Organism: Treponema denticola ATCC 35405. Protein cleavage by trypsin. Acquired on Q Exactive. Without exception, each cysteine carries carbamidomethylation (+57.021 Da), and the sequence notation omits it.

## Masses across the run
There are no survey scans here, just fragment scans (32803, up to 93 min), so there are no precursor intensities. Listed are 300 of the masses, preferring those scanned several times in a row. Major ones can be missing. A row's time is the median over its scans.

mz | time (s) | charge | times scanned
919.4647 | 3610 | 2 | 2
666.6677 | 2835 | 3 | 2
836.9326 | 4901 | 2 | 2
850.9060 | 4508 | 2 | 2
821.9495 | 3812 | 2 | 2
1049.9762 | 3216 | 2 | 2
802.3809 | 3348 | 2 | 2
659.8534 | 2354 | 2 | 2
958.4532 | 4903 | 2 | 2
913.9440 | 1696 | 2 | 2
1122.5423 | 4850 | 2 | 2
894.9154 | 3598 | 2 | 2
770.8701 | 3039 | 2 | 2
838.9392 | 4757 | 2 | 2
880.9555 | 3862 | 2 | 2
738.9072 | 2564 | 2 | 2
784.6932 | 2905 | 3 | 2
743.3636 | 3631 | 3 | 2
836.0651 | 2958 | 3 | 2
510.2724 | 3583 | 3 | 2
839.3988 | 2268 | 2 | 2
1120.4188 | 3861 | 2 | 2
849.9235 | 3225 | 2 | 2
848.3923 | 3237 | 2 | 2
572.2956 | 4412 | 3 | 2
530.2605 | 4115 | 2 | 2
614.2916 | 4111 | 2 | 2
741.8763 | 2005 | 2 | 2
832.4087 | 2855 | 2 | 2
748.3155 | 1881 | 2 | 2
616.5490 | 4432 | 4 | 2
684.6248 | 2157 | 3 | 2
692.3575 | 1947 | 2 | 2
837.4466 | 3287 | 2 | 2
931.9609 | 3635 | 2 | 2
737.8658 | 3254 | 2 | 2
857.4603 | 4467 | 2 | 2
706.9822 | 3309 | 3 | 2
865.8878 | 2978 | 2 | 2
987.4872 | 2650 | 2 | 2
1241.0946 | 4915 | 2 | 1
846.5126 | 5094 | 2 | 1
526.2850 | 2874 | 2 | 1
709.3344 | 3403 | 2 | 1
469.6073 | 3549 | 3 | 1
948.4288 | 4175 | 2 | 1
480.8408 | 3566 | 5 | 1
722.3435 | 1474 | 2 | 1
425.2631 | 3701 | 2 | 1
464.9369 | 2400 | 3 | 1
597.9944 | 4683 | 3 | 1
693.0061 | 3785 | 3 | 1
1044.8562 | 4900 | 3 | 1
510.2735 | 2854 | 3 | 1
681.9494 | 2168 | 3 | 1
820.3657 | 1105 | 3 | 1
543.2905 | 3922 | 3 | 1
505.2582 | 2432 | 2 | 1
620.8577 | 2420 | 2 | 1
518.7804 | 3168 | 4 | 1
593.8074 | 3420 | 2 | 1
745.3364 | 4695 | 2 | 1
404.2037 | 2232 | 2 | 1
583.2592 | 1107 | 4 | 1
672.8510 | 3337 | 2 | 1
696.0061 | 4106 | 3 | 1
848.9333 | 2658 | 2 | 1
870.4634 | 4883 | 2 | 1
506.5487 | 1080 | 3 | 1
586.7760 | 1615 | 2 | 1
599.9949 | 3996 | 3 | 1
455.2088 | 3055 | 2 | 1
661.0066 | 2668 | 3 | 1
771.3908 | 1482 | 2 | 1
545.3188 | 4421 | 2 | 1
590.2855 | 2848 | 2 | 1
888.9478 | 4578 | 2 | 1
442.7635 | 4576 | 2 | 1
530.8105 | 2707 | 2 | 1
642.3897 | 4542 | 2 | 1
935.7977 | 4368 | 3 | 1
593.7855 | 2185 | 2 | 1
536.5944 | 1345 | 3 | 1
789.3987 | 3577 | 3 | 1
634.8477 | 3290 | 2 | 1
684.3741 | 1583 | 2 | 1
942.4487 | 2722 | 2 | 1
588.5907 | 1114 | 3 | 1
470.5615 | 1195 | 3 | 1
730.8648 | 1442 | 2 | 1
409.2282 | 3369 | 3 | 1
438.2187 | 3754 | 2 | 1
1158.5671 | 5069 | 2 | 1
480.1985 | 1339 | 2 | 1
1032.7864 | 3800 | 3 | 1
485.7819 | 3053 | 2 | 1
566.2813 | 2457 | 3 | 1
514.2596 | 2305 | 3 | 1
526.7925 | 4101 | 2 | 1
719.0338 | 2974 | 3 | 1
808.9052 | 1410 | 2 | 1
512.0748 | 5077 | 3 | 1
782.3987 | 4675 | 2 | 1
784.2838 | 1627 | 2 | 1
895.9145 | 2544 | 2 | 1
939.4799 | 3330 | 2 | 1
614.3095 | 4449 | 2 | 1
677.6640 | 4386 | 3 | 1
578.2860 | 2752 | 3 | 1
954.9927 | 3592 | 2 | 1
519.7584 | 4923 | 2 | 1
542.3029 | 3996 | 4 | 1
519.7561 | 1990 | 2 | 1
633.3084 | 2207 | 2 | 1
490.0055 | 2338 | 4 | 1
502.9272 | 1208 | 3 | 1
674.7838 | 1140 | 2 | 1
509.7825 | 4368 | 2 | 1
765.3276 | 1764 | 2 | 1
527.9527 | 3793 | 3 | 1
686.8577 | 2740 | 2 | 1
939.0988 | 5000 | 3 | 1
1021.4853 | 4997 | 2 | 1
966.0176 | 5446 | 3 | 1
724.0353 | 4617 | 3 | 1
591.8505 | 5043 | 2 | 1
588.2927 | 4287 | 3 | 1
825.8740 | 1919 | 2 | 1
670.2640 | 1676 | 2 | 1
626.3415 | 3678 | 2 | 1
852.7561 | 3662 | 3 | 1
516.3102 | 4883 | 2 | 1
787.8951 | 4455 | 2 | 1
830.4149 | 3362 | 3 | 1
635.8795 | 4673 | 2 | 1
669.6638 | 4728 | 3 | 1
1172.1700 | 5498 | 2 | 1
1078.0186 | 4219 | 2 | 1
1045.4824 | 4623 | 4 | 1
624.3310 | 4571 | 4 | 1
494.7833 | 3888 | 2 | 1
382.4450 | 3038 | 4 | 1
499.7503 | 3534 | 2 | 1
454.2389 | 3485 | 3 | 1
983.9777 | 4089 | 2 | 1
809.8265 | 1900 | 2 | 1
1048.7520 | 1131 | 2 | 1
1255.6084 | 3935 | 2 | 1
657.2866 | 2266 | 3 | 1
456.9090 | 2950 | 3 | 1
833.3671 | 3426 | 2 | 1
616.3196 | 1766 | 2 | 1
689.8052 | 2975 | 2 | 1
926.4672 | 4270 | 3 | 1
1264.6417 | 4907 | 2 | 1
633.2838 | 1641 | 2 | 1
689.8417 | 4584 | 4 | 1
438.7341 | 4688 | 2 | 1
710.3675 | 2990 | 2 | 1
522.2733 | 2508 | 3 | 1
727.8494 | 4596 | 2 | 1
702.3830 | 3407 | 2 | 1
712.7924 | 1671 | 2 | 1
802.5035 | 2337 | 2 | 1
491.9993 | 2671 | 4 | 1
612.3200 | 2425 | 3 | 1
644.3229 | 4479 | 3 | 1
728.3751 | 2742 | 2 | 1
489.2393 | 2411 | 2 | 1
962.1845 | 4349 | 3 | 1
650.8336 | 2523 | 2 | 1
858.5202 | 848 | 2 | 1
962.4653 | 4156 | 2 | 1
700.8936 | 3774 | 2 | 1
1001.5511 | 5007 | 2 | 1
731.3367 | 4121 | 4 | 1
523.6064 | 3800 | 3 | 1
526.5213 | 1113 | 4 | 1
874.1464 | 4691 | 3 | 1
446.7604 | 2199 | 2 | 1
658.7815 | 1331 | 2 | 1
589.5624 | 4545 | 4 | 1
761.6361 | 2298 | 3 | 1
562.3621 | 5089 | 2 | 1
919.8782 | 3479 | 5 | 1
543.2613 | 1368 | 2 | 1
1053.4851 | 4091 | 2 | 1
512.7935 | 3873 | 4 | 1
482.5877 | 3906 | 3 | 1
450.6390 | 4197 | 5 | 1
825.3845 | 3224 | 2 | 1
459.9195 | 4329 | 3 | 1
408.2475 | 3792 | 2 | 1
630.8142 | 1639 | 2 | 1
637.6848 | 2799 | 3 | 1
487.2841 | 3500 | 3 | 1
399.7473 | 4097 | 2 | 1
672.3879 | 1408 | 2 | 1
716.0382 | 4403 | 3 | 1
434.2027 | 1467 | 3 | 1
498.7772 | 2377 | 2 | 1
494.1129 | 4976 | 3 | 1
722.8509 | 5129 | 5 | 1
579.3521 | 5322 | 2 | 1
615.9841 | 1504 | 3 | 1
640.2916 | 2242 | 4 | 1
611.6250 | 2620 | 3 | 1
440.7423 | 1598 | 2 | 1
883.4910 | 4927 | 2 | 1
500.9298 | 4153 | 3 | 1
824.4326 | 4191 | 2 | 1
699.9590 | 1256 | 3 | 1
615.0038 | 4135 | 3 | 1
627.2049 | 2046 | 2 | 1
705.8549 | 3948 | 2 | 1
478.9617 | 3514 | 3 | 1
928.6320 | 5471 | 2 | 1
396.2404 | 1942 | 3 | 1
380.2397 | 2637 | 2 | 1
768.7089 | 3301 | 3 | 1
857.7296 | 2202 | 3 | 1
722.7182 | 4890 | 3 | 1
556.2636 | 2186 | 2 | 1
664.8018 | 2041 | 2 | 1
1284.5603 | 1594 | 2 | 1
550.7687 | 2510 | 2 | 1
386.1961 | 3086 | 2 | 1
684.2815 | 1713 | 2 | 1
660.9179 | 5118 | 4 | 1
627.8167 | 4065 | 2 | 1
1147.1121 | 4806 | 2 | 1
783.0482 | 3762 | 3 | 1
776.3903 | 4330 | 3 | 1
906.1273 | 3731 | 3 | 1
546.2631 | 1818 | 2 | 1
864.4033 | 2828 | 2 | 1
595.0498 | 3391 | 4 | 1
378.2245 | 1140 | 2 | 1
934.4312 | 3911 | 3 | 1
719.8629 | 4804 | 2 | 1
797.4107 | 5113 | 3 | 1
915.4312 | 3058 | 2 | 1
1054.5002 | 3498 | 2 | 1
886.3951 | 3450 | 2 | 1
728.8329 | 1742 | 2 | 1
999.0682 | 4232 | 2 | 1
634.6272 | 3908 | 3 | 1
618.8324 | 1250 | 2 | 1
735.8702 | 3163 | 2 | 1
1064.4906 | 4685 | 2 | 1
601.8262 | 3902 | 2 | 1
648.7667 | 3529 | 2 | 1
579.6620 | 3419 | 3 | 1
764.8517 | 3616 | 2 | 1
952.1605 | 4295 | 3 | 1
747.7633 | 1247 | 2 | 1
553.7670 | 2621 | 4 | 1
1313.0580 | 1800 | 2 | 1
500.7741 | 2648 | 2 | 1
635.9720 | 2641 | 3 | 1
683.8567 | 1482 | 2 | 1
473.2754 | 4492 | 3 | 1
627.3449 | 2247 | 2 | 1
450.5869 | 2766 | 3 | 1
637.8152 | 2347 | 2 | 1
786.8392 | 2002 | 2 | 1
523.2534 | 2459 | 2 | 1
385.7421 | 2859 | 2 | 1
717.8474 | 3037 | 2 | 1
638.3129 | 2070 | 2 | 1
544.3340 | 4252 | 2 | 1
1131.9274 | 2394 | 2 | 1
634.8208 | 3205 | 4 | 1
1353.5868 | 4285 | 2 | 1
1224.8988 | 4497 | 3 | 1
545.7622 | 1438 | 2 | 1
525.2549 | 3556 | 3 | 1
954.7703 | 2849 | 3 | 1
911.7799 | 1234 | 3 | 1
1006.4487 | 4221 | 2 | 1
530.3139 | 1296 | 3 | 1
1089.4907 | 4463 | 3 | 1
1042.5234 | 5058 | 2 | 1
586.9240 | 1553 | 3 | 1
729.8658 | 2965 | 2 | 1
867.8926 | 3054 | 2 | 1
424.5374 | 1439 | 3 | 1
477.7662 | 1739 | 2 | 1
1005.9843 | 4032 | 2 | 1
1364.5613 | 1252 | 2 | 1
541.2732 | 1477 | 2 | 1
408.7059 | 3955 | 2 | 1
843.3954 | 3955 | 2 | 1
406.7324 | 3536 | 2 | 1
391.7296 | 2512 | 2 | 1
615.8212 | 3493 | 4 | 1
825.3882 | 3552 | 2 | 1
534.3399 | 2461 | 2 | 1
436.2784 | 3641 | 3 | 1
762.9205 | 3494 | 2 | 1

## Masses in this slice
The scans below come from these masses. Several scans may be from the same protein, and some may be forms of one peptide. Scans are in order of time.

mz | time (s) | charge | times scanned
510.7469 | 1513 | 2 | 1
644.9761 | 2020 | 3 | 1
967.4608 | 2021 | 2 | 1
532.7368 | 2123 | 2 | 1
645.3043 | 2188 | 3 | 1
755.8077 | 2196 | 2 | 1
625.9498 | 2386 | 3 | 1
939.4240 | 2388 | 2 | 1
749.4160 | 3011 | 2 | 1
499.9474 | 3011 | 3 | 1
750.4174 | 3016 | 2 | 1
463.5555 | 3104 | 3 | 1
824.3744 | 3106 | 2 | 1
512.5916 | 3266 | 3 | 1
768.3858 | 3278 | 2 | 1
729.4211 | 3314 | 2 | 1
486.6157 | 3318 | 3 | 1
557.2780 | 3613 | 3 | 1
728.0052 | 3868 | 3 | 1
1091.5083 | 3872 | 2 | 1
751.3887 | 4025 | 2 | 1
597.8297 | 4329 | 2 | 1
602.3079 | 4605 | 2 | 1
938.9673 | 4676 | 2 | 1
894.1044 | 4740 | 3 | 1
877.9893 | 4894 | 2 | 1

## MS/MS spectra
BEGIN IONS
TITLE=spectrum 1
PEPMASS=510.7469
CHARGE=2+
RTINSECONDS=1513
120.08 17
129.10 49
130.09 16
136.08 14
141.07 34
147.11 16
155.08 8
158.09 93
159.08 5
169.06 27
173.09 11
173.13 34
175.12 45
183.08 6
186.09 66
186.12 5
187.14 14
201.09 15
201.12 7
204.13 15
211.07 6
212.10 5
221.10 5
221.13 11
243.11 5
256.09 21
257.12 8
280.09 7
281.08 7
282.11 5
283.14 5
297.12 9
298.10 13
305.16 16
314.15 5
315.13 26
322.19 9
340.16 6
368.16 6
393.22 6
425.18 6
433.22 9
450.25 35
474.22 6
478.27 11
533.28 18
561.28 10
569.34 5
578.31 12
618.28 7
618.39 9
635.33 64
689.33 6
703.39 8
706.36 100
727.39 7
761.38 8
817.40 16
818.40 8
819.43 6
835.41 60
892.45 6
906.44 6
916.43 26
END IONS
Likeliest peptide: NAEAGQGAFR (0.99)
Explained peaks: Imm-F at 120.08 | a2 at 158.09 | b2-NH3 at 169.06 | internal-AE-CO at 173.09 | y1 at 175.12 | internal-AE-H2O at 183.08 | b2 at 186.09 | internal-AE at 201.09 | internal-GQG at 243.11 | internal-AGQ at 257.12 | b3-H2O at 297.12 | b3-NH3 at 298.10 | y2-NH3 at 305.16 | internal-AGQG at 314.15 | b3 at 315.13 | y2 at 322.19 | b4-H2O at 368.16 | y3 at 393.22 | b5-H2O at 425.18 | y4-NH3 at 433.22 | y4 at 450.25 | y5-NH3 at 561.28 | y5 at 578.31 | y6 at 635.33 | y7 at 706.36 | y8-H2O at 817.40 | y8 at 835.41 | y9 at 906.44

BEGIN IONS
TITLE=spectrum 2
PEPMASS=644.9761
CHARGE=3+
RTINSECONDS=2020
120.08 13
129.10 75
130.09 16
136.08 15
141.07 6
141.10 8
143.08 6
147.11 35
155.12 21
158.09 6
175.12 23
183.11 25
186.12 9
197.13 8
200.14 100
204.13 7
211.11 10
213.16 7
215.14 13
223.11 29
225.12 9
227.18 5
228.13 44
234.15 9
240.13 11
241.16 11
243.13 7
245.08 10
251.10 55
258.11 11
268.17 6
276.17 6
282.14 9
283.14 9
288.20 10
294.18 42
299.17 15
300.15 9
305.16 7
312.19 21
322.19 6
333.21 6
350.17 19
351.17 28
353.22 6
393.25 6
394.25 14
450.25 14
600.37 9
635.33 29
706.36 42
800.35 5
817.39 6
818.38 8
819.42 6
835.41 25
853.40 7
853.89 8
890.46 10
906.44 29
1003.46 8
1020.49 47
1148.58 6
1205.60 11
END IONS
Relative to scan 1, the neutral mass is about 912.43 Da heavier. Shared peaks include that scan's y1, y2, y4, y6, y7, y8 and y9.
Likeliest peptide: NLAADENGKNAEAGQGAFR (0.99)
Explained peaks: Imm-F at 120.08 | internal-AA at 143.08 | y1-NH3 at 158.09 | y1 at 175.12 | internal-GK at 186.12 | a2 at 200.14 | b2-NH3 at 211.11 | b2 at 228.13 | internal-DE at 245.08 | internal-AAD at 258.11 | b3-NH3 at 282.14 | b3 at 299.17 | y2-NH3 at 305.16 | y2 at 322.19 | y4 at 450.25 | y6 at 635.33 | y7 at 706.36 | y8-H2O at 817.39 | y8-NH3 at 818.38 | y8 at 835.41 | y17++ at 853.40 | y9 at 906.44 | y10-NH3 at 1003.46 | y10 at 1020.49 | y11 at 1148.58 | y12 at 1205.60

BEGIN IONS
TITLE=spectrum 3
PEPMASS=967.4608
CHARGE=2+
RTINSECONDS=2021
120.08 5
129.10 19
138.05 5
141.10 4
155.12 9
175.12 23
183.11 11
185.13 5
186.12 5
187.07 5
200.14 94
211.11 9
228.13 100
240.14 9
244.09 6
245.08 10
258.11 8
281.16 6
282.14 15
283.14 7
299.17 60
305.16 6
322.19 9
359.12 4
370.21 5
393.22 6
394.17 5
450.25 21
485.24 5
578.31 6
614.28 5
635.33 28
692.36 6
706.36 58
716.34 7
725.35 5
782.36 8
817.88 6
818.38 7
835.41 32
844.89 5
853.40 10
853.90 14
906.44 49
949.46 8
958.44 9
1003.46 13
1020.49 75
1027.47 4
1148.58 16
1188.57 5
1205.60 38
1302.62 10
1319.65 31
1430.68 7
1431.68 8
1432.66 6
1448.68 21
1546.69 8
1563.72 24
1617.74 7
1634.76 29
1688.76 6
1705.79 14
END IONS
Likeliest peptide: NLAADENGKNAEAGQGAFR via the M+1 peak (0.99)
Explained peaks: Imm-F at 120.08 | y1 at 175.12 | internal-LA at 185.13 | internal-GK at 186.12 | internal-AD at 187.07 | a2 at 200.14 | b2-NH3 at 211.11 | b2 at 228.13 | internal-EN at 244.09 | internal-DE at 245.08 | internal-AAD at 258.11 | b3-H2O at 281.16 | b3-NH3 at 282.14 | b3 at 299.17 | y2-NH3 at 305.16 | y2 at 322.19 | internal-DEN at 359.12 | b4 at 370.21 | y3 at 393.22 | y4 at 450.25 | b5 at 485.24 | y5 at 578.31 | b6 at 614.28 | y6 at 635.33 | y7 at 706.36 | y14-NH3++ at 716.34 | y15++ at 782.36 | y16++ at 817.88 | y8-NH3 at 818.38 | y8 at 835.41 | y17-NH3++ at 844.89 | y17++ at 853.40 | y17++ isotope at 853.90 | y9 at 906.44 | precursor-NH3++ at 958.44 | y10-NH3 at 1003.46 | y10 at 1020.49 | b10 at 1027.47 | y11 at 1148.58 | y12-NH3 at 1188.57 | y12 at 1205.60 | y13-NH3 at 1302.62 | y13 at 1319.65 | y14-H2O at 1430.68 | y14-NH3 at 1431.68 | y14 at 1448.68 | y15-NH3 at 1546.69 | y15 at 1563.72 | y16-NH3 at 1617.74 | y16 at 1634.76 | y17-NH3 at 1688.76 | y17 at 1705.79

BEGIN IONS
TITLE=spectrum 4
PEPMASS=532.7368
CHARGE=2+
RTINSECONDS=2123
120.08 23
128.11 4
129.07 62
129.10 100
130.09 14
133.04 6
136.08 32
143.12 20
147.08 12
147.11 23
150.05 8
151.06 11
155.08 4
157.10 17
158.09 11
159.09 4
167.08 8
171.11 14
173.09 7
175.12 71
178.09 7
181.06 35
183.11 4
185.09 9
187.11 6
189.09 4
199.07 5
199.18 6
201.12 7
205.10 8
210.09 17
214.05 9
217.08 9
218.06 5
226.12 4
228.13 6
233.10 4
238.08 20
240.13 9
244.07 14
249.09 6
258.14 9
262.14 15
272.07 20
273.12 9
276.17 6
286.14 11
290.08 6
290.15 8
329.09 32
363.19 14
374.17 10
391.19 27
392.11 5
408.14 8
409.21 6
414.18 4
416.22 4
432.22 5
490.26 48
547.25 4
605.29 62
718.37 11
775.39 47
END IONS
Likeliest peptide: ECGLDVTDR (0.99)
Explained peaks: Imm-C(cam) at 133.04 | y1-NH3 at 158.09 | y1 at 175.12 | b2-H2O at 272.07 | y2-NH3 at 273.12 | internal-GLD at 286.14 | b2 at 290.08 | y2 at 290.15 | b3-H2O at 329.09 | y3-NH3 at 374.17 | y3 at 391.19 | y4 at 490.26 | y5 at 605.29 | y6 at 718.37 | y7 at 775.39

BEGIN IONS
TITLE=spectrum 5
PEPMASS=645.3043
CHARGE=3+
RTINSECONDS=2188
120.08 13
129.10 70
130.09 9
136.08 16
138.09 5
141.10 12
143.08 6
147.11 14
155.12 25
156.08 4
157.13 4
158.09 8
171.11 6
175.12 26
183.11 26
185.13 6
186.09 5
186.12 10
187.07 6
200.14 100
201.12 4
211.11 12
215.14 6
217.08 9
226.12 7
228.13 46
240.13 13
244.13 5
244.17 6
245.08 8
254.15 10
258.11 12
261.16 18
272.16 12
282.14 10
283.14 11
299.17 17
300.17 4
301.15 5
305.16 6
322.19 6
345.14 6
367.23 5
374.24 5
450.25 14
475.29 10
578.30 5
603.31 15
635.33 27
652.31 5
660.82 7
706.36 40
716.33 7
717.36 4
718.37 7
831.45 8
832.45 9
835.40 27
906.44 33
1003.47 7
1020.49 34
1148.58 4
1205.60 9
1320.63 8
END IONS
Relative to scan 2, the neutral mass is about 0.98 Da heavier. Shared peaks include that scan's y4, y6, y7, y8, y9, y10, y11 and y12.
Likeliest peptide: NLAADEN(deam)GKNAEAGQGAFR (0.99)
Explained peaks: Imm-F at 120.08 | internal-AA at 143.08 | internal-LA-CO at 157.13 | y1-NH3 at 158.09 | y1 at 175.12 | internal-LA at 185.13 | internal-NA at 186.09 | internal-GK at 186.12 | internal-AD at 187.07 | a2 at 200.14 | b2-NH3 at 211.11 | internal-DE-CO at 217.08 | b2 at 228.13 | internal-DE at 245.08 | internal-AAD at 258.11 | b3-NH3 at 282.14 | b3 at 299.17 | internal-N(deam)GK at 301.15 | y2-NH3 at 305.16 | y2 at 322.19 | y4 at 450.25 | y5 at 578.30 | y12++ at 603.31 | y6 at 635.33 | y13-NH3++ at 652.31 | y13++ at 660.82 | y7 at 706.36 | y14-H2O++ at 716.33 | y8 at 835.40 | y9 at 906.44 | y10-NH3 at 1003.47 | y10 at 1020.49 | y11 at 1148.58 | y12 at 1205.60 | y13 at 1320.63

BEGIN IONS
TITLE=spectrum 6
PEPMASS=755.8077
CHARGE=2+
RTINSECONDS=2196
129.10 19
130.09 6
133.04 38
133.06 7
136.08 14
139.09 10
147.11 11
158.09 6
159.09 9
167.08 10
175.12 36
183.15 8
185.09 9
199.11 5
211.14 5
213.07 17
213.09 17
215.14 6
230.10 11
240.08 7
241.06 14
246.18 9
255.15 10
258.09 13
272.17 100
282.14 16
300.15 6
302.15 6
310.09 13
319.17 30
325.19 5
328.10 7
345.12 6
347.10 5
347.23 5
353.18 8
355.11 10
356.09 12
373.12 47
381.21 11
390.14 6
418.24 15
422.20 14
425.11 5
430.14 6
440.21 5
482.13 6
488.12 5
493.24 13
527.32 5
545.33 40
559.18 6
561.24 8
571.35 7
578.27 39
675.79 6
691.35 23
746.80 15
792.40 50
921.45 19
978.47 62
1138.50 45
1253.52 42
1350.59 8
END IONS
Likeliest peptide: CPDCGETICVGSR (0.99)
Explained peaks: a1 at 133.04 | y1-NH3 at 158.09 | y1 at 175.12 | internal-PD-CO at 185.09 | internal-PD at 213.09 | internal-TI at 215.14 | a2 at 230.10 | b2-H2O at 240.08 | b2 at 258.09 | y3-NH3 at 302.15 | y3 at 319.17 | a3 at 345.12 | internal-CGE at 347.10 | b3-H2O at 355.11 | b3 at 373.12 | y4 at 418.24 | internal-PDCG at 430.14 | internal-PDCGE at 559.18 | y5-NH3 at 561.24 | y5 at 578.27 | y12++ at 675.79 | y6 at 691.35 | precursor-H2O++ at 746.80 | y7 at 792.40 | y8 at 921.45 | y9 at 978.47 | y10 at 1138.50 | y11 at 1253.52 | y12 at 1350.59

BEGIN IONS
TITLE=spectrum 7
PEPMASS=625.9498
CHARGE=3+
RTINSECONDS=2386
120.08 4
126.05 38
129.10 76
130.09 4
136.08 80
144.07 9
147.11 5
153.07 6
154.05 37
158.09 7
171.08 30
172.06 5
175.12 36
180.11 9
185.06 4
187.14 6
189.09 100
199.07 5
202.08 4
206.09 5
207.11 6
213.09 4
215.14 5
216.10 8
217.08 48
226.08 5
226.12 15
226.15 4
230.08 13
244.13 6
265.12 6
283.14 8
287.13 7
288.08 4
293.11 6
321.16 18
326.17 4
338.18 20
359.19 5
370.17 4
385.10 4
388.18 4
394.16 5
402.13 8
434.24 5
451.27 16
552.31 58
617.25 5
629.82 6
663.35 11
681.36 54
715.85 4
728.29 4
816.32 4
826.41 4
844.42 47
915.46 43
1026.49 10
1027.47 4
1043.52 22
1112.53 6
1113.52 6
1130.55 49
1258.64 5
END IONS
Likeliest peptide: SENDGDKSQAYETLYR (0.99)
Explained peaks: Imm-Y at 136.08 | y1-NH3 at 158.09 | y1 at 175.12 | internal-TL-CO at 187.14 | a2 at 189.09 | b2-H2O at 199.07 | internal-ND-CO at 202.08 | internal-TL at 215.14 | internal-SQ at 216.10 | b2 at 217.08 | internal-ND at 230.08 | internal-DK at 244.13 | internal-YE-CO at 265.12 | internal-SQA at 287.13 | internal-DGD at 288.08 | internal-YE at 293.11 | y2-NH3 at 321.16 | y2 at 338.18 | internal-GDKS at 388.18 | internal-YET at 394.16 | internal-NDGD at 402.13 | y3-NH3 at 434.24 | y3 at 451.27 | y4 at 552.31 | y10++ at 629.82 | y5-H2O at 663.35 | y5 at 681.36 | y12++ at 715.85 | b7-H2O at 728.29 | y6-H2O at 826.41 | y6 at 844.42 | y7 at 915.46 | y8-NH3 at 1026.49 | y8 at 1043.52 | y9-H2O at 1112.53 | y9-NH3 at 1113.52 | y9 at 1130.55 | y10 at 1258.64

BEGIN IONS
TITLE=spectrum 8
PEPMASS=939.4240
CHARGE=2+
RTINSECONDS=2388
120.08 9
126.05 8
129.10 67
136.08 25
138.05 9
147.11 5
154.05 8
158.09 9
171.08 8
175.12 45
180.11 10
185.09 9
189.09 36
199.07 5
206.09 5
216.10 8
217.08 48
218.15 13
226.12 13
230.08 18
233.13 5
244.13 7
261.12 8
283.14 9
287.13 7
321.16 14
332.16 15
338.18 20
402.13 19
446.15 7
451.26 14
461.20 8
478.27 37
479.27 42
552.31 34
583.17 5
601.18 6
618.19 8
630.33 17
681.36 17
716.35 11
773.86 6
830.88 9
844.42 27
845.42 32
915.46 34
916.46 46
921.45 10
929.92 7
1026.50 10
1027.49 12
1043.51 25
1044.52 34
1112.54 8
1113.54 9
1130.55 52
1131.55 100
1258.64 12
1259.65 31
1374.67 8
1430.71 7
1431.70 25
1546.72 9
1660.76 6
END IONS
Likeliest peptide: SENDGDKSQAYETLYR via the M+2 peak (0.98)
Explained peaks: Imm-Y at 136.08 | y1-NH3 at 158.09 | y1 at 175.12 | a2 at 189.09 | b2-H2O at 199.07 | internal-SQ at 216.10 | b2 at 217.08 | internal-ND at 230.08 | internal-DK at 244.13 | internal-SQA at 287.13 | y2-NH3 at 321.16 | y2 at 338.18 | internal-NDGD at 402.13 | b4 at 446.15 | y3 at 451.26 | y4 at 552.31 | b6-NH3 at 601.18 | y5 at 681.36 | y6 at 844.42 | y6 isotope at 845.42 | y7 at 915.46 | y7 isotope at 916.46 | precursor-NH3++ at 929.92 | y8 at 1043.51 | y8 isotope at 1044.52 | y9-H2O at 1112.54 | y9-H2O isotope at 1113.54 | y9 at 1130.55 | y9 isotope at 1131.55 | y10 at 1258.64 | y10 isotope at 1259.65

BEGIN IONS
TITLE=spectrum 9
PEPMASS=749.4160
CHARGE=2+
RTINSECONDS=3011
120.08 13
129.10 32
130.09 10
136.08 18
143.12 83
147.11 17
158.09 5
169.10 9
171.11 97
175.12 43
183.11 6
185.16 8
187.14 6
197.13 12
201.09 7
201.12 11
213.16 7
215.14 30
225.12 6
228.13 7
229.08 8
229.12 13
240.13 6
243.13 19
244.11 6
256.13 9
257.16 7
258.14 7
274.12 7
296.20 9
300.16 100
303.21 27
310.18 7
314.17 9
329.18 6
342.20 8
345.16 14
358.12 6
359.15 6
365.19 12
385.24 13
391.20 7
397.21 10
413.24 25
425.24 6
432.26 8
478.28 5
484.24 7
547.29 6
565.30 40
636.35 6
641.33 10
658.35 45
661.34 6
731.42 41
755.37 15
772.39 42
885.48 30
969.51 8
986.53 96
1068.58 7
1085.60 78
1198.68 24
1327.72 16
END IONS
Likeliest peptide: AVEIVTLNPEEKR (0.99)
Explained peaks: a2 at 143.12 | y1-NH3 at 158.09 | b2 at 171.11 | y1 at 175.12 | internal-VT-H2O at 183.11 | internal-IV-CO at 185.16 | internal-TL-CO at 187.14 | internal-TL-H2O at 197.13 | internal-VT at 201.12 | internal-IV at 213.16 | internal-TL at 215.14 | internal-EI-H2O at 225.12 | internal-LN at 228.13 | internal-VE at 229.12 | internal-EK-H2O at 240.13 | internal-EI at 243.13 | internal-EK at 258.14 | b3 at 300.16 | y2 at 303.21 | internal-TLN at 329.18 | internal-VEI at 342.20 | a4 at 385.24 | b4 at 413.24 | y3 at 432.26 | internal-PEEK at 484.24 | y5-NH3 at 641.33 | y5 at 658.35 | y6-NH3 at 755.37 | y6 at 772.39 | y7 at 885.48 | y8-NH3 at 969.51 | y8 at 986.53 | y9-NH3 at 1068.58 | y9 at 1085.60 | y10 at 1198.68 | y11 at 1327.72

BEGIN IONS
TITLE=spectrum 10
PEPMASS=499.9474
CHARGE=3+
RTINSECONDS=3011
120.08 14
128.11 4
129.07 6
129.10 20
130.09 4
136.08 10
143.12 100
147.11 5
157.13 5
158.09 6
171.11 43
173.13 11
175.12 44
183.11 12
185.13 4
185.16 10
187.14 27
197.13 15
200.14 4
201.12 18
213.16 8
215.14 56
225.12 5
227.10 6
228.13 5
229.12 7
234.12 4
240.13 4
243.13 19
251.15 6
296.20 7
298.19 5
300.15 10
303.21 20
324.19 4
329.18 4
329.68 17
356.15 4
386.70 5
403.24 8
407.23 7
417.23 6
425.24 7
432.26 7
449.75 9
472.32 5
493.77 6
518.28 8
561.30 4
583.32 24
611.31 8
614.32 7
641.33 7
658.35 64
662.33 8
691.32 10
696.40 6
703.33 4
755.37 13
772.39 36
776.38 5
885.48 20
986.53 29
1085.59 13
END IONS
The same neutral mass as scan 9, in a different charge state and at about the same time. The peaks in common include scan 9's y1, y2, y3, y5, y6, y7, y8 and y9.
Likeliest peptide: AVEIVTLNPEEKR (0.99)
Explained peaks: a2 at 143.12 | y1-NH3 at 158.09 | b2 at 171.11 | internal-VT-CO at 173.13 | y1 at 175.12 | internal-VT-H2O at 183.11 | internal-IV-CO at 185.16 | internal-TL-CO at 187.14 | internal-TL-H2O at 197.13 | internal-LN-CO at 200.14 | internal-VT at 201.12 | internal-IV at 213.16 | internal-TL at 215.14 | internal-EI-H2O at 225.12 | internal-PE at 227.10 | internal-LN at 228.13 | internal-VE at 229.12 | internal-EI at 243.13 | b3 at 300.15 | y2 at 303.21 | internal-TLN at 329.18 | y5++ at 329.68 | internal-PEE at 356.15 | y6++ at 386.70 | y3 at 432.26 | y8++ at 493.77 | y4 at 561.30 | y5-NH3 at 641.33 | y5 at 658.35 | y6-NH3 at 755.37 | y6 at 772.39 | y7 at 885.48 | y8 at 986.53 | y9 at 1085.59

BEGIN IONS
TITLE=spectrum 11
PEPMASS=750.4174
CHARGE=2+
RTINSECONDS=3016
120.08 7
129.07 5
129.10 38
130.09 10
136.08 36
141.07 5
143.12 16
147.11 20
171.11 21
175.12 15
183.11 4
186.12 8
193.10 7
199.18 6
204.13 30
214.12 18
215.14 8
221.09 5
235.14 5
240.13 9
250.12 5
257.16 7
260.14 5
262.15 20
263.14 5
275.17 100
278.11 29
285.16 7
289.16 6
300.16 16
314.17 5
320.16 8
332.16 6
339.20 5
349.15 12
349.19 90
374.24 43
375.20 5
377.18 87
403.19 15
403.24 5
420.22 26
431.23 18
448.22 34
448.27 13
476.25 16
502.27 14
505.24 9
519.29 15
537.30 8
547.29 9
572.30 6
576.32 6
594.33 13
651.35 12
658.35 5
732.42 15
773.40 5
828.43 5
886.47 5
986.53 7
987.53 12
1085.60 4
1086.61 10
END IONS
Likeliest peptide: AVEIVTLNPEEKR via the M+2 peak (0.55); RQVRPMSDRVAGK (0.15)
Different peptides fit this precursor.
Explained peaks under the best match: a2 at 143.12 | b2 at 171.11 | y1 at 175.12 | b3 at 300.16 | y5 at 658.35 | y8 at 986.53 | y8 isotope at 987.53 | y9 at 1085.60 | y9 isotope at 1086.61

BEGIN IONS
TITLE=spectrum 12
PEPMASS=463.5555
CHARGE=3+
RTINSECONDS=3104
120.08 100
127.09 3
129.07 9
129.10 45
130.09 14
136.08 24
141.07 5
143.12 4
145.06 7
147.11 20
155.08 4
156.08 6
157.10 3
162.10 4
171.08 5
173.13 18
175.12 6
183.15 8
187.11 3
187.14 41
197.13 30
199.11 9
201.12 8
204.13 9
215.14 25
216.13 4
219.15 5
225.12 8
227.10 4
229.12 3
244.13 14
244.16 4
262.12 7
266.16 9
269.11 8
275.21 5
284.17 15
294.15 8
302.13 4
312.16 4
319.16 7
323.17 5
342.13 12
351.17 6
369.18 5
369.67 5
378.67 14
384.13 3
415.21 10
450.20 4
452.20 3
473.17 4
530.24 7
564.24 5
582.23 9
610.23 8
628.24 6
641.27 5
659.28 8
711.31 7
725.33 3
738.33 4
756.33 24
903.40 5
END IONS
Likeliest peptide: ELSGVFPEDMHK (0.99)
Explained peaks: Imm-F at 120.08 | y1-H2O at 129.10 | y1-NH3 at 130.09 | internal-SG at 145.06 | y1 at 147.11 | internal-GV at 157.10 | internal-LS-CO at 173.13 | internal-PE-CO at 199.11 | internal-LS at 201.12 | a2 at 215.14 | b2-H2O at 225.12 | internal-PE at 227.10 | internal-SGV at 244.13 | y2-H2O at 266.16 | internal-MH at 269.11 | y2 at 284.17 | b3-H2O at 312.16 | internal-PED at 342.13 | b4-H2O at 369.18 | y6-H2O++ at 369.67 | y6++ at 378.67 | internal-DMH at 384.13 | y3 at 415.21 | y7++ at 452.20 | internal-PEDM at 473.17 | y4 at 530.24 | internal-PEDMH at 610.23 | y5-H2O at 641.27 | y5 at 659.28 | y6-H2O at 738.33 | y6 at 756.33 | y7 at 903.40

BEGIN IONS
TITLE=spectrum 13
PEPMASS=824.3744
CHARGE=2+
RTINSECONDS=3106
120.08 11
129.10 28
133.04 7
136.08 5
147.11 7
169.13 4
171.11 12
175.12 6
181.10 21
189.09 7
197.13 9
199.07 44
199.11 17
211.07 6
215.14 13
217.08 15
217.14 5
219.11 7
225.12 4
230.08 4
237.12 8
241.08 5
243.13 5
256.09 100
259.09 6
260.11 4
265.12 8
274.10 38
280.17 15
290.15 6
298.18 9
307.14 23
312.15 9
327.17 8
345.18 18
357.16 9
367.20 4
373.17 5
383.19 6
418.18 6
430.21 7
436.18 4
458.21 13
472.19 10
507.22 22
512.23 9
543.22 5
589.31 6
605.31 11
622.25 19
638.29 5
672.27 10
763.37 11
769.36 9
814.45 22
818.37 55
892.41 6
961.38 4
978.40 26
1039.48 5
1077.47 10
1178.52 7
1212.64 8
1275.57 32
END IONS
Likeliest peptide: DTGVPTVCPVDAECK (0.99)
Explained peaks: y1-H2O at 129.10 | Imm-C(cam) at 133.04 | y1 at 147.11 | internal-VP-CO at 169.13 | internal-PT-CO at 171.11 | internal-PT-H2O at 181.10 | a2 at 189.09 | internal-VP at 197.13 | b2-H2O at 199.07 | internal-PT at 199.11 | b2 at 217.08 | b3-H2O at 256.09 | internal-VC at 260.11 | b3 at 274.10 | internal-VPT-H2O at 280.17 | internal-VPT at 298.18 | y2 at 307.14 | internal-PVD at 312.15 | a4 at 345.18 | internal-VCP at 357.16 | b4 at 373.17 | internal-PVDA at 383.19 | y3-H2O at 418.18 | y3 at 436.18 | internal-PTVC at 458.21 | internal-CPVD at 472.19 | y4 at 507.22 | internal-PVDAE at 512.23 | y5 at 622.25 | y11++ at 638.29 | internal-PVDAEC at 672.27 | y7 at 818.37 | y8-NH3 at 961.38 | y8 at 978.40 | y9 at 1077.47 | y10 at 1178.52 | y11 at 1275.57

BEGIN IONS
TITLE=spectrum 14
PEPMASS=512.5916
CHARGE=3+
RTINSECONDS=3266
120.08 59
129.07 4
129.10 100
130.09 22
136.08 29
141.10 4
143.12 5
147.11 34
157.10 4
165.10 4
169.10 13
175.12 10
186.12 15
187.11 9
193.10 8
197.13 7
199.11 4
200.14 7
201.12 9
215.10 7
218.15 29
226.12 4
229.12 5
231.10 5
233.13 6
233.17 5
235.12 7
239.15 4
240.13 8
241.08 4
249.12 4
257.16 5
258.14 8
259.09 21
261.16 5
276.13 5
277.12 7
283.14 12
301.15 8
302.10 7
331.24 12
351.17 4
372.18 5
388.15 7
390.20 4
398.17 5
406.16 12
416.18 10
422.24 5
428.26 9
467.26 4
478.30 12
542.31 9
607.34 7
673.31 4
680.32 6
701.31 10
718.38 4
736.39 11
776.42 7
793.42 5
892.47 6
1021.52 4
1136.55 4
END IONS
Likeliest peptide: VDGKDEGVEEFLAK (0.99)
Explained peaks: Imm-F at 120.08 | y1-H2O at 129.10 | y1-NH3 at 130.09 | y1 at 147.11 | a2 at 187.11 | y2-H2O at 200.14 | y2-NH3 at 201.12 | b2 at 215.10 | y2 at 218.15 | b5-H2O++ at 249.12 | internal-DGK at 301.15 | internal-DEG at 302.10 | y3 at 331.24 | internal-EEF-H2O at 388.15 | internal-EFL at 390.20 | internal-EEF at 406.16 | internal-DGKD at 416.18 | y4 at 478.30 | y5 at 607.34 | b7 at 701.31 | y6-H2O at 718.38 | y6 at 736.39 | y8 at 892.47 | y9 at 1021.52 | y10 at 1136.55

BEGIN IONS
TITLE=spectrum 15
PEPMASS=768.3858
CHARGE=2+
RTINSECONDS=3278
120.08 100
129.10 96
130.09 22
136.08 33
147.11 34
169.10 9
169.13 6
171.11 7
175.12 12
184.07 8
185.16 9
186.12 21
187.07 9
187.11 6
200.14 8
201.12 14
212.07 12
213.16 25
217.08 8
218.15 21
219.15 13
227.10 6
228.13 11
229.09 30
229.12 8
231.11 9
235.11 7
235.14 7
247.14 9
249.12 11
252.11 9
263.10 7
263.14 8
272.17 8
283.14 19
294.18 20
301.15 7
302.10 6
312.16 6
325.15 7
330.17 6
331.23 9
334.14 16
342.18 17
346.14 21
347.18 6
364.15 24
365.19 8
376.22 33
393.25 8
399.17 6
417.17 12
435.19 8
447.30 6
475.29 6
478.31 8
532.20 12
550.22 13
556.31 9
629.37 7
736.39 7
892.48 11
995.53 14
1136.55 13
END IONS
The same neutral mass as scan 14, at another charge and at about the same time. Recurring here: that scan's y1, y2, y3, y4, y6, y8 and y10.
Likeliest peptide: VDGKDEGVEEFLAK (0.99)
Explained peaks: Imm-F at 120.08 | y1-H2O at 129.10 | y1-NH3 at 130.09 | y1 at 147.11 | a2 at 187.11 | y2-H2O at 200.14 | y2-NH3 at 201.12 | y2 at 218.15 | internal-DGK at 301.15 | internal-DEG at 302.10 | y3 at 331.23 | y4 at 478.31 | y6 at 736.39 | y8 at 892.48 | y10 at 1136.55

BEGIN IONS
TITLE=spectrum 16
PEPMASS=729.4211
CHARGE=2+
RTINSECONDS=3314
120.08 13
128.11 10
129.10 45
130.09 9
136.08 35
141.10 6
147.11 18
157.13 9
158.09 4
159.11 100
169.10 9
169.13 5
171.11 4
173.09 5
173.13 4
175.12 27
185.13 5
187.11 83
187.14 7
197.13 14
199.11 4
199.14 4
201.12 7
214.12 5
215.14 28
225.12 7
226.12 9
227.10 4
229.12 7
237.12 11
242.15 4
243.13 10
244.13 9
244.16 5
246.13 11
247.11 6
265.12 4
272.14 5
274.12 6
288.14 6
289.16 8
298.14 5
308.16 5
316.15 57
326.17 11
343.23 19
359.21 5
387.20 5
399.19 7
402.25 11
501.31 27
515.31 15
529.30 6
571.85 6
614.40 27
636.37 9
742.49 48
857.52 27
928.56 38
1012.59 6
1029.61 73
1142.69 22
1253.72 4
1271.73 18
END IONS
Likeliest peptide: SVEITADKIVINR (0.99)
Explained peaks: y1-NH3 at 158.09 | a2 at 159.11 | b2-H2O at 169.10 | internal-TA at 173.09 | y1 at 175.12 | b2 at 187.11 | internal-IT-CO at 187.14 | internal-IT-H2O at 197.13 | internal-VE-CO at 201.12 | internal-IT at 215.14 | internal-EI-H2O at 225.12 | internal-VE at 229.12 | internal-EI at 243.13 | internal-DK at 244.13 | y2-NH3 at 272.14 | y2 at 289.16 | b3-H2O at 298.14 | b3 at 316.15 | y3 at 402.25 | y4 at 501.31 | y9++ at 515.31 | y10++ at 571.85 | y5 at 614.40 | y11++ at 636.37 | y6 at 742.49 | y7 at 857.52 | y8 at 928.56 | y9-NH3 at 1012.59 | y9 at 1029.61 | y10 at 1142.69 | y11-H2O at 1253.72 | y11 at 1271.73

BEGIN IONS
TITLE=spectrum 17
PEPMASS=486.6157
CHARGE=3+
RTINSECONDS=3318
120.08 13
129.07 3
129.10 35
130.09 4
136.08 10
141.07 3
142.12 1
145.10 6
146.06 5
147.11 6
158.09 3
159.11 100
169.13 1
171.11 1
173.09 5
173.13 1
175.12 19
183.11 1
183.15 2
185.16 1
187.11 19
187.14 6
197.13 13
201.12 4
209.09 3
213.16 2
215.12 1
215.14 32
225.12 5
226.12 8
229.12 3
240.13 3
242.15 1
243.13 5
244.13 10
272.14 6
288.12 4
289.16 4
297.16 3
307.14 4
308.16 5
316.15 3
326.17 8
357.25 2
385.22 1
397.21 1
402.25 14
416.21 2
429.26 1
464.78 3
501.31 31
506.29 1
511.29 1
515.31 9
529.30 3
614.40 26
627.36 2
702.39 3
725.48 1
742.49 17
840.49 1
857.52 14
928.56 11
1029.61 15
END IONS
The same neutral mass as scan 16, in a different charge state and at about the same time. Shared peaks include scan 16's y3, y4, y5, y6, y7, y8, y9 and y9++.
Likeliest peptide: SVEITADKIVINR (0.99)
Explained peaks: internal-TA-CO at 145.10 | y1-NH3 at 158.09 | a2 at 159.11 | internal-TA at 173.09 | y1 at 175.12 | internal-IV-CO at 185.16 | b2 at 187.11 | internal-IT-CO at 187.14 | internal-IT-H2O at 197.13 | internal-VE-CO at 201.12 | internal-IV at 213.16 | internal-IT at 215.14 | internal-EI-H2O at 225.12 | internal-VE at 229.12 | internal-EI at 243.13 | internal-DK at 244.13 | y2-NH3 at 272.14 | internal-TAD at 288.12 | y2 at 289.16 | b3 at 316.15 | y3-NH3 at 385.22 | y3 at 402.25 | internal-TADK at 416.21 | y7++ at 429.26 | y8++ at 464.78 | y4 at 501.31 | y9++ at 515.31 | y5 at 614.40 | y11-H2O++ at 627.36 | y6 at 742.49 | y7-NH3 at 840.49 | y7 at 857.52 | y8 at 928.56 | y9 at 1029.61

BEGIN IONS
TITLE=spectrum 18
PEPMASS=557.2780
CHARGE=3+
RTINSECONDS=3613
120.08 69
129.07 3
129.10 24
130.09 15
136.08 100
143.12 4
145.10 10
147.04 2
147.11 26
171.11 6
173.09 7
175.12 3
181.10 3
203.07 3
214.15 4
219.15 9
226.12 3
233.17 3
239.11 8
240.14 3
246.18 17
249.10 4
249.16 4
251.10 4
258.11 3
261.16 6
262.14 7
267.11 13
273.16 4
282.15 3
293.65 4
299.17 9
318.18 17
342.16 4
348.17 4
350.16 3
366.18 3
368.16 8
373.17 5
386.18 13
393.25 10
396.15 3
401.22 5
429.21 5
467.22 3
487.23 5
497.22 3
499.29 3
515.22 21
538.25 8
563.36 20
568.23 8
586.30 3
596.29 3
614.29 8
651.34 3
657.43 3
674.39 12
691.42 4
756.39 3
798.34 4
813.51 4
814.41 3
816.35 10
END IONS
Likeliest peptide: FTHEVSDYQGLFVK (0.99)
Explained peaks: Imm-F at 120.08 | y1-H2O at 129.10 | y1-NH3 at 130.09 | Imm-Y at 136.08 | internal-GL-CO at 143.12 | y1 at 147.11 | internal-GL at 171.11 | internal-SD at 203.07 | internal-LF-CO at 233.17 | internal-TH at 239.11 | y2 at 246.18 | internal-HE-H2O at 249.10 | internal-LF at 261.16 | internal-HE at 267.11 | internal-QGL at 299.17 | internal-GLF at 318.18 | internal-HEV-H2O at 348.17 | internal-HEV at 366.18 | b3 at 386.18 | y3 at 393.25 | internal-THEV at 467.22 | a4 at 487.23 | b4 at 515.22 | y5 at 563.36 | a5 at 586.30 | b5-H2O at 596.29 | b5 at 614.29 | y6-NH3 at 674.39 | y6 at 691.42 | b7-H2O at 798.34 | b7 at 816.35

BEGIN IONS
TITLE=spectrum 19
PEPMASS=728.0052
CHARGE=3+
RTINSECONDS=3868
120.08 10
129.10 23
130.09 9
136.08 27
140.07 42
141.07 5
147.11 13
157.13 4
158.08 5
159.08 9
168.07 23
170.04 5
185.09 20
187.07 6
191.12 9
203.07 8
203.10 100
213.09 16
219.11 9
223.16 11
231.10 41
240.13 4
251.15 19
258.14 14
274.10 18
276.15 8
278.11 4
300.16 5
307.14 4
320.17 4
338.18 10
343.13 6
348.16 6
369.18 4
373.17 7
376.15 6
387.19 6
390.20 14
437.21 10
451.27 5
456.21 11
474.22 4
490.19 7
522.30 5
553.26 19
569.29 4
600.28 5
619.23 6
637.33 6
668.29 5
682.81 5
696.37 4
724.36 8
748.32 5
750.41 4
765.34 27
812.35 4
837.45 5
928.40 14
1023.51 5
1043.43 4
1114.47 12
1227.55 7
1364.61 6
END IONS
Likeliest peptide: TESDALSIHLADYPDYNEK via the M+1 peak (0.99)
Explained peaks: y1-H2O at 129.10 | y1-NH3 at 130.09 | Imm-Y at 136.08 | y1 at 147.11 | internal-DA-CO at 159.08 | internal-DA at 187.07 | internal-SD at 203.07 | a2 at 203.10 | b2-H2O at 213.09 | internal-IH-CO at 223.16 | b2 at 231.10 | internal-IH at 251.15 | y2-H2O at 258.14 | internal-SDA at 274.10 | y2 at 276.15 | internal-YN at 278.11 | internal-DAL at 300.16 | internal-SIH-H2O at 320.17 | internal-SIH at 338.18 | y3-NH3 at 373.17 | internal-DYP at 376.15 | internal-SDAL at 387.19 | y3 at 390.20 | internal-HLAD at 437.21 | internal-LSIH at 451.27 | internal-PDYN at 490.19 | y4 at 553.26 | internal-PDYNE at 619.23 | y5 at 668.29 | y11++ at 682.81 | y6-NH3 at 748.32 | y6 at 765.34 | y7 at 928.40 | y8 at 1043.43 | y9 at 1114.47 | y10 at 1227.55 | y11 at 1364.61

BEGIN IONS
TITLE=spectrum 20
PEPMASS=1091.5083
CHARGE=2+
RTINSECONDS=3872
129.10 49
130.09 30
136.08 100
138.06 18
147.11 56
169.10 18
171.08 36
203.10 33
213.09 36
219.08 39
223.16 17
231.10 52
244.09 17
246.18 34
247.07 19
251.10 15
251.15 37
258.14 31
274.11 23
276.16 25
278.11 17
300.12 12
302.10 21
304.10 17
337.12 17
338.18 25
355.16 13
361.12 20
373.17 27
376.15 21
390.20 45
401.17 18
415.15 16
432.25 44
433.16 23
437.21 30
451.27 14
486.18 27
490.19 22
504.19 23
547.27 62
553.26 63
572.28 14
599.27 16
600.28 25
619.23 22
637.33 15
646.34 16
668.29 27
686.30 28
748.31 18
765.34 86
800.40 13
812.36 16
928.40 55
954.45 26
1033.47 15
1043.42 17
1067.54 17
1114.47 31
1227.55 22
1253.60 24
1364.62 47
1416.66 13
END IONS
Likeliest peptide: TESDALSIHLADYPDYNEK via the M+1 peak (0.99)
Explained peaks: y1-H2O at 129.10 | y1-NH3 at 130.09 | Imm-Y at 136.08 | y1 at 147.11 | a2 at 203.10 | b2-H2O at 213.09 | internal-IH-CO at 223.16 | b2 at 231.10 | internal-NE at 244.09 | internal-IH at 251.15 | y2-H2O at 258.14 | y2 at 276.16 | internal-YN at 278.11 | b3-H2O at 300.12 | internal-SIH at 338.18 | y3-NH3 at 373.17 | internal-DYP at 376.15 | y3 at 390.20 | b4-H2O at 415.15 | b4 at 433.16 | internal-HLAD at 437.21 | internal-LSIH at 451.27 | b5-H2O at 486.18 | internal-PDYN at 490.19 | b5 at 504.19 | y4 at 553.26 | b6-H2O at 599.27 | b6-H2O isotope at 600.28 | internal-PDYNE at 619.23 | y5 at 668.29 | b7-H2O at 686.30 | y6-NH3 at 748.31 | y6 at 765.34 | y7 at 928.40 | b9 at 954.45 | y8 at 1043.42 | b10 at 1067.54 | y9 at 1114.47 | y10 at 1227.55 | b12 at 1253.60 | y11 at 1364.62 | b13 at 1416.66

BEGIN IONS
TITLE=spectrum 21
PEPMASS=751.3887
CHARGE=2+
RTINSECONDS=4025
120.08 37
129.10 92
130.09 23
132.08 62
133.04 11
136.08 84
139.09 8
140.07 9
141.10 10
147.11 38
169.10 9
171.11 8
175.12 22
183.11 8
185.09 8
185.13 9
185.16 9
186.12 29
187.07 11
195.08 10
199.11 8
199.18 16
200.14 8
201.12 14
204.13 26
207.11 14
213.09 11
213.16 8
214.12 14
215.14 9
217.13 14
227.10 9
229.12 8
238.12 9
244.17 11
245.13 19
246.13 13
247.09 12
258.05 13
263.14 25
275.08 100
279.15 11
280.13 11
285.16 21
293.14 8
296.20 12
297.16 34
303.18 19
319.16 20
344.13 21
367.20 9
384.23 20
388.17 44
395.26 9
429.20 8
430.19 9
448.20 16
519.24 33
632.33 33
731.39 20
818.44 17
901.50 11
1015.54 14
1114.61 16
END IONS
Likeliest peptide: NCIVNGLVLAEDGK (0.99)
Explained peaks: y1-H2O at 129.10 | y1-NH3 at 130.09 | Imm-C(cam) at 133.04 | y1 at 147.11 | y2-H2O at 186.12 | y2 at 204.13 | a2 at 247.09 | b2-NH3 at 258.05 | b2 at 275.08 | internal-NGL at 285.16 | y3 at 319.16 | internal-IVNG at 384.23 | b3 at 388.17 | y4-H2O at 430.19 | y4 at 448.20 | y5 at 519.24 | y6 at 632.33 | y7 at 731.39 | y9 at 901.50 | y10 at 1015.54 | y11 at 1114.61

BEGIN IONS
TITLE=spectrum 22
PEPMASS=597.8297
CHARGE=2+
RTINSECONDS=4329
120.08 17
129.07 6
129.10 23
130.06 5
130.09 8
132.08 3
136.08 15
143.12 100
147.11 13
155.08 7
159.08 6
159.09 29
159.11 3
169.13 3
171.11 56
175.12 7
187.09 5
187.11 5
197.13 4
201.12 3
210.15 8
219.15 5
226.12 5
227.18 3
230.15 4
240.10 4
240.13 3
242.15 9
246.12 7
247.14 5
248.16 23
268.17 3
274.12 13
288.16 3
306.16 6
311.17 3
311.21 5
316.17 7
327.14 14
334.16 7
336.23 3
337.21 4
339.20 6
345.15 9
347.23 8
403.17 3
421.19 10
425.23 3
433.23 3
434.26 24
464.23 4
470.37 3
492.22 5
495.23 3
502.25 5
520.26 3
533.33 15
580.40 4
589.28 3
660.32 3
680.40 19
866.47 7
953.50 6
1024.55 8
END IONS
Likeliest peptide: AVASWFVSVTK (0.99)
Explained peaks: Imm-F at 120.08 | y1-H2O at 129.10 | y1-NH3 at 130.09 | a2 at 143.12 | y1 at 147.11 | internal-AS at 159.08 | Imm-W at 159.09 | internal-VS-CO at 159.11 | b2 at 171.11 | internal-VS at 187.11 | internal-VT at 201.12 | internal-FV-CO at 219.15 | y2-H2O at 230.15 | b3 at 242.15 | internal-SW-CO at 246.12 | internal-FV at 247.14 | y2 at 248.16 | internal-SW at 274.12 | internal-SVT at 288.16 | internal-WF-CO at 306.16 | b4-H2O at 311.17 | internal-ASW-H2O at 327.14 | internal-WF at 334.16 | internal-ASW at 345.15 | y3 at 347.23 | internal-SWF at 421.19 | y7-NH3++ at 425.23 | internal-WFV at 433.23 | y4 at 434.26 | internal-SWFV at 520.26 | y5 at 533.33 | y6 at 680.40 | y7 at 866.47 | y8 at 953.50 | y9 at 1024.55

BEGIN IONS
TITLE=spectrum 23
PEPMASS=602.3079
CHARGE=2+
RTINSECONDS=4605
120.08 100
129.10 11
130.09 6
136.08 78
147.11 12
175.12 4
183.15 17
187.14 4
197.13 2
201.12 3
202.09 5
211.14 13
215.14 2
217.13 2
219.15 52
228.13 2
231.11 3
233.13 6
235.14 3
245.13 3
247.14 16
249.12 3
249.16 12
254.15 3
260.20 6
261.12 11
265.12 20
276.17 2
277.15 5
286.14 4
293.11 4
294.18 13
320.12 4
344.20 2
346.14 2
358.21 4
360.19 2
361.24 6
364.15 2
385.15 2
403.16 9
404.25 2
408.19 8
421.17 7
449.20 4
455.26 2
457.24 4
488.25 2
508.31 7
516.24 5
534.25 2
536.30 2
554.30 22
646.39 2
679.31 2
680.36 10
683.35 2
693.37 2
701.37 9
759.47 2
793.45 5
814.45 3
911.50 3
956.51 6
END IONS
Likeliest peptide: YEPLFPYFK (0.99)
Explained peaks: Imm-F at 120.08 | y1-H2O at 129.10 | y1-NH3 at 130.09 | Imm-Y at 136.08 | y1 at 147.11 | internal-PL-CO at 183.15 | internal-PL at 211.14 | internal-FP-CO at 217.13 | internal-PY-CO at 233.13 | internal-FP at 245.13 | internal-PY at 261.12 | a2 at 265.12 | y2-H2O at 276.17 | y2-NH3 at 277.15 | b2 at 293.11 | y2 at 294.18 | internal-PLF at 358.21 | internal-FPY at 408.19 | internal-PLFP at 455.26 | y3 at 457.24 | y4 at 554.30 | y5 at 701.37 | y6 at 814.45 | y7 at 911.50
Probable co-eluting peptide: FVYLGDFTIK/2 at m/z 601.83, with b2 at 247.14 | y2 at 260.20 | y3 at 361.24 | y4 at 508.31 | y6 at 680.36 | y7 at 793.45 | y8 at 956.51

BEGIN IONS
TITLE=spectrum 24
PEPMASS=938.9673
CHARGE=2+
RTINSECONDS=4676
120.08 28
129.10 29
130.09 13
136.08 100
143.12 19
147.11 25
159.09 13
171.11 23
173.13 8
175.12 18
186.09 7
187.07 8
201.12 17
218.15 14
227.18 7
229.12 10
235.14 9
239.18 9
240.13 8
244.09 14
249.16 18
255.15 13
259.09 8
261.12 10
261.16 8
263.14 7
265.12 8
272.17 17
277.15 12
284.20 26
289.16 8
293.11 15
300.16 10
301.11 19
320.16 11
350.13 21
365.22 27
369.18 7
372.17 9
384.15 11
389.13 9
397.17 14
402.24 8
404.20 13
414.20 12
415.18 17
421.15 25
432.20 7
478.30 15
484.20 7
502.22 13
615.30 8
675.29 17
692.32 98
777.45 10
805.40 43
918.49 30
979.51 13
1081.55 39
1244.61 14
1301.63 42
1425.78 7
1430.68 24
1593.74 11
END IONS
Likeliest peptide: GLLYEGYYILPYCPR (0.99)
Explained peaks: Imm-Y at 136.08 | a2 at 143.12 | b2 at 171.11 | y1 at 175.12 | internal-EG at 187.07 | internal-LL at 227.18 | internal-LY-CO at 249.16 | y2-NH3 at 255.15 | internal-PY at 261.12 | internal-YE-CO at 265.12 | y2 at 272.17 | internal-LY at 277.15 | b3 at 284.20 | internal-YE at 293.11 | internal-YEG at 350.13 | internal-GYY at 384.15 | y3-NH3 at 415.18 | internal-PYC at 421.15 | y3 at 432.20 | y5-NH3 at 675.29 | y5 at 692.32 | y6 at 805.40 | y7 at 918.49 | y8 at 1081.55 | y9 at 1244.61 | y10 at 1301.63 | y11 at 1430.68 | y12 at 1593.74

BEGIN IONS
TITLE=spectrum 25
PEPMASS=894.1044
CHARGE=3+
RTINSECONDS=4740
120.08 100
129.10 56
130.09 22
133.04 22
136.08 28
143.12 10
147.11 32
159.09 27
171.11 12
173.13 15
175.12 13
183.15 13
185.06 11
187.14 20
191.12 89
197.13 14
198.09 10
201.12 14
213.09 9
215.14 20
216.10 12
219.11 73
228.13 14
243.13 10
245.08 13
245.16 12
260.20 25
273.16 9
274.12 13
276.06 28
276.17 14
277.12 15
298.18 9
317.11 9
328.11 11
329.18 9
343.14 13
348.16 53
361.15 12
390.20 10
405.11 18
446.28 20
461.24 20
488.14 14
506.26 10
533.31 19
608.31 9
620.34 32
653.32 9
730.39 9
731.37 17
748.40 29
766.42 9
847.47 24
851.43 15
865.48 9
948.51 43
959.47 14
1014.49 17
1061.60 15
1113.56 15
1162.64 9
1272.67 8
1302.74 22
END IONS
Likeliest peptide: AFELFKDYVCDETLTVQSSWLK via the M+1 peak (0.99)
Explained peaks: Imm-F at 120.08 | y1-H2O at 129.10 | y1-NH3 at 130.09 | Imm-C(cam) at 133.04 | Imm-Y at 136.08 | y1 at 147.11 | Imm-W at 159.09 | internal-TV-CO at 173.13 | internal-TL-CO at 187.14 | a2 at 191.12 | internal-TL-H2O at 197.13 | internal-QS-H2O at 198.09 | internal-TV at 201.12 | internal-TL at 215.14 | internal-QS at 216.10 | b2 at 219.11 | internal-VQ at 228.13 | internal-EL at 243.13 | internal-DE at 245.08 | y2 at 260.20 | internal-SW at 274.12 | internal-CD at 276.06 | internal-FK at 276.17 | internal-FE at 277.12 | internal-TVQ at 329.18 | internal-SSW-H2O at 343.14 | b3 at 348.16 | internal-SSW at 361.15 | internal-FEL at 390.20 | internal-CDE at 405.11 | y3 at 446.28 | b4 at 461.24 | internal-KDYV at 506.26 | y4 at 533.31 | b5 at 608.31 | y5 at 620.34 | y6-H2O at 730.39 | y6-NH3 at 731.37 | y6 at 748.40 | y7 at 847.47 | b7 at 851.43 | y8 at 948.51 | b8 at 1014.49 | y9 at 1061.60 | b9 at 1113.56 | y10 at 1162.64

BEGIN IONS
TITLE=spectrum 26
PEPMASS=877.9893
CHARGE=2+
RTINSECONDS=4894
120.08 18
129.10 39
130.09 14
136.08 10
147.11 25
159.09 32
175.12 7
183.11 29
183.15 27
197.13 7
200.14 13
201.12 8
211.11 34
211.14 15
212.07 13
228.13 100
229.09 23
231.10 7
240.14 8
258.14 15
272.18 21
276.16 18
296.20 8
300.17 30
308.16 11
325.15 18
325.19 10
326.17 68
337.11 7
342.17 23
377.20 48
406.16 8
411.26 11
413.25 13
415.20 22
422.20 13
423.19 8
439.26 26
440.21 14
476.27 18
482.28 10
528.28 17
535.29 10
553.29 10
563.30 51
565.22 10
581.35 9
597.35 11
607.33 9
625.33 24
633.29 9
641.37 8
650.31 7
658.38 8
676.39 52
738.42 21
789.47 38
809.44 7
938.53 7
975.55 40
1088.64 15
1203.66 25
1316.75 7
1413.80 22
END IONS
Likeliest peptide: LNNPLDLWILSVTEK (0.99)
Explained peaks: y1-H2O at 129.10 | y1-NH3 at 130.09 | y1 at 147.11 | Imm-W at 159.09 | internal-LS-H2O at 183.11 | internal-PL-CO at 183.15 | a2 at 200.14 | internal-LS at 201.12 | b2-NH3 at 211.11 | internal-PL at 211.14 | b2 at 228.13 | internal-NN at 229.09 | internal-TE at 231.10 | y2-H2O at 258.14 | internal-LW-CO at 272.18 | y2 at 276.16 | internal-LW at 300.17 | b3-NH3 at 325.15 | internal-NPL at 325.19 | internal-PLD at 326.17 | b3 at 342.17 | y3 at 377.20 | internal-LWI at 413.25 | internal-DLW at 415.20 | b4-NH3 at 422.20 | internal-PLDL at 439.26 | internal-NPLD at 440.21 | y4 at 476.27 | internal-LDLW at 528.28 | b5-NH3 at 535.29 | y5 at 563.30 | internal-PLDLW at 625.33 | b6-NH3 at 650.31 | y6-H2O at 658.38 | y6 at 676.39 | internal-PLDLWI at 738.42 | y7 at 789.47 | y8 at 975.55 | y9 at 1088.64 | y10 at 1203.66 | y11 at 1316.75 | y12 at 1413.80

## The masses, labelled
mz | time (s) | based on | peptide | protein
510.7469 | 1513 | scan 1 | NAEAGQGAFR | ileS
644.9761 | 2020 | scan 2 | NLAADENGKNAEAGQGAFR | ileS
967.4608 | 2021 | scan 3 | NLAADENGKNAEAGQGAFR via the M+1 peak | ileS
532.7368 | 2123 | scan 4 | ECGLDVTDR | ileS
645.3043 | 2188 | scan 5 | NLAADEN(deam)GKNAEAGQGAFR | ileS
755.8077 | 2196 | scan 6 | CPDCGETICVGSR | ileS
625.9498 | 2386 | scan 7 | SENDGDKSQAYETLYR | ileS
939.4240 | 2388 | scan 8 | SENDGDKSQAYETLYR via the M+2 peak | ileS
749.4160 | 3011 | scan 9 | AVEIVTLNPEEKR | ileS
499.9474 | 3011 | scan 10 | AVEIVTLNPEEKR | ileS
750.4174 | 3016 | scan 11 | AVEIVTLNPEEKR via the M+2 peak (uncertain) | ileS, if the peptide is right
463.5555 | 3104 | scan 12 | ELSGVFPEDMHK | ileS
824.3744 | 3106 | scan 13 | DTGVPTVCPVDAECK | ileS
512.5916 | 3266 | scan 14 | VDGKDEGVEEFLAK | ileS
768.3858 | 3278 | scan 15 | VDGKDEGVEEFLAK | ileS
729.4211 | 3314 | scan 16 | SVEITADKIVINR | ileS
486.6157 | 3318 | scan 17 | SVEITADKIVINR | ileS
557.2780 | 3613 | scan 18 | FTHEVSDYQGLFVK | ileS
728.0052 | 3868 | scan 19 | TESDALSIHLADYPDYNEK via the M+1 peak | ileS
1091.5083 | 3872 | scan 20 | TESDALSIHLADYPDYNEK via the M+1 peak | ileS
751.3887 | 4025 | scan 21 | NCIVNGLVLAEDGK | ileS
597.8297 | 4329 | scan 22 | AVASWFVSVTK | ileS
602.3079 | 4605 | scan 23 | YEPLFPYFK | ileS
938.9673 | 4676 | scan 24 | GLLYEGYYILPYCPR | ileS
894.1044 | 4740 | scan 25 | AFELFKDYVCDETLTVQSSWLK via the M+1 peak | ileS
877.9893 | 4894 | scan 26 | LNNPLDLWILSVTEK | ileS

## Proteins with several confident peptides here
- Scans 1, 2, 3, 4, 5, 6, 7, 8, 9, 10, 12, 13, 14, 15, 16, 17, 18, 19, 20, 21, 22, 23, 24, 25 and 26: 18 peptides of Isoleucine--tRNA ligase (ileS, Q73JB2). These scans cover residues 170-184, 310-337, 369-397, 437-447, 498-510, 515-526, 612-625, 706-734, 777-792, 818-836, 873-885, 964-976, 1021-1029 and 1049-1070 of its 1100 residues. Scan 11 may belong here too.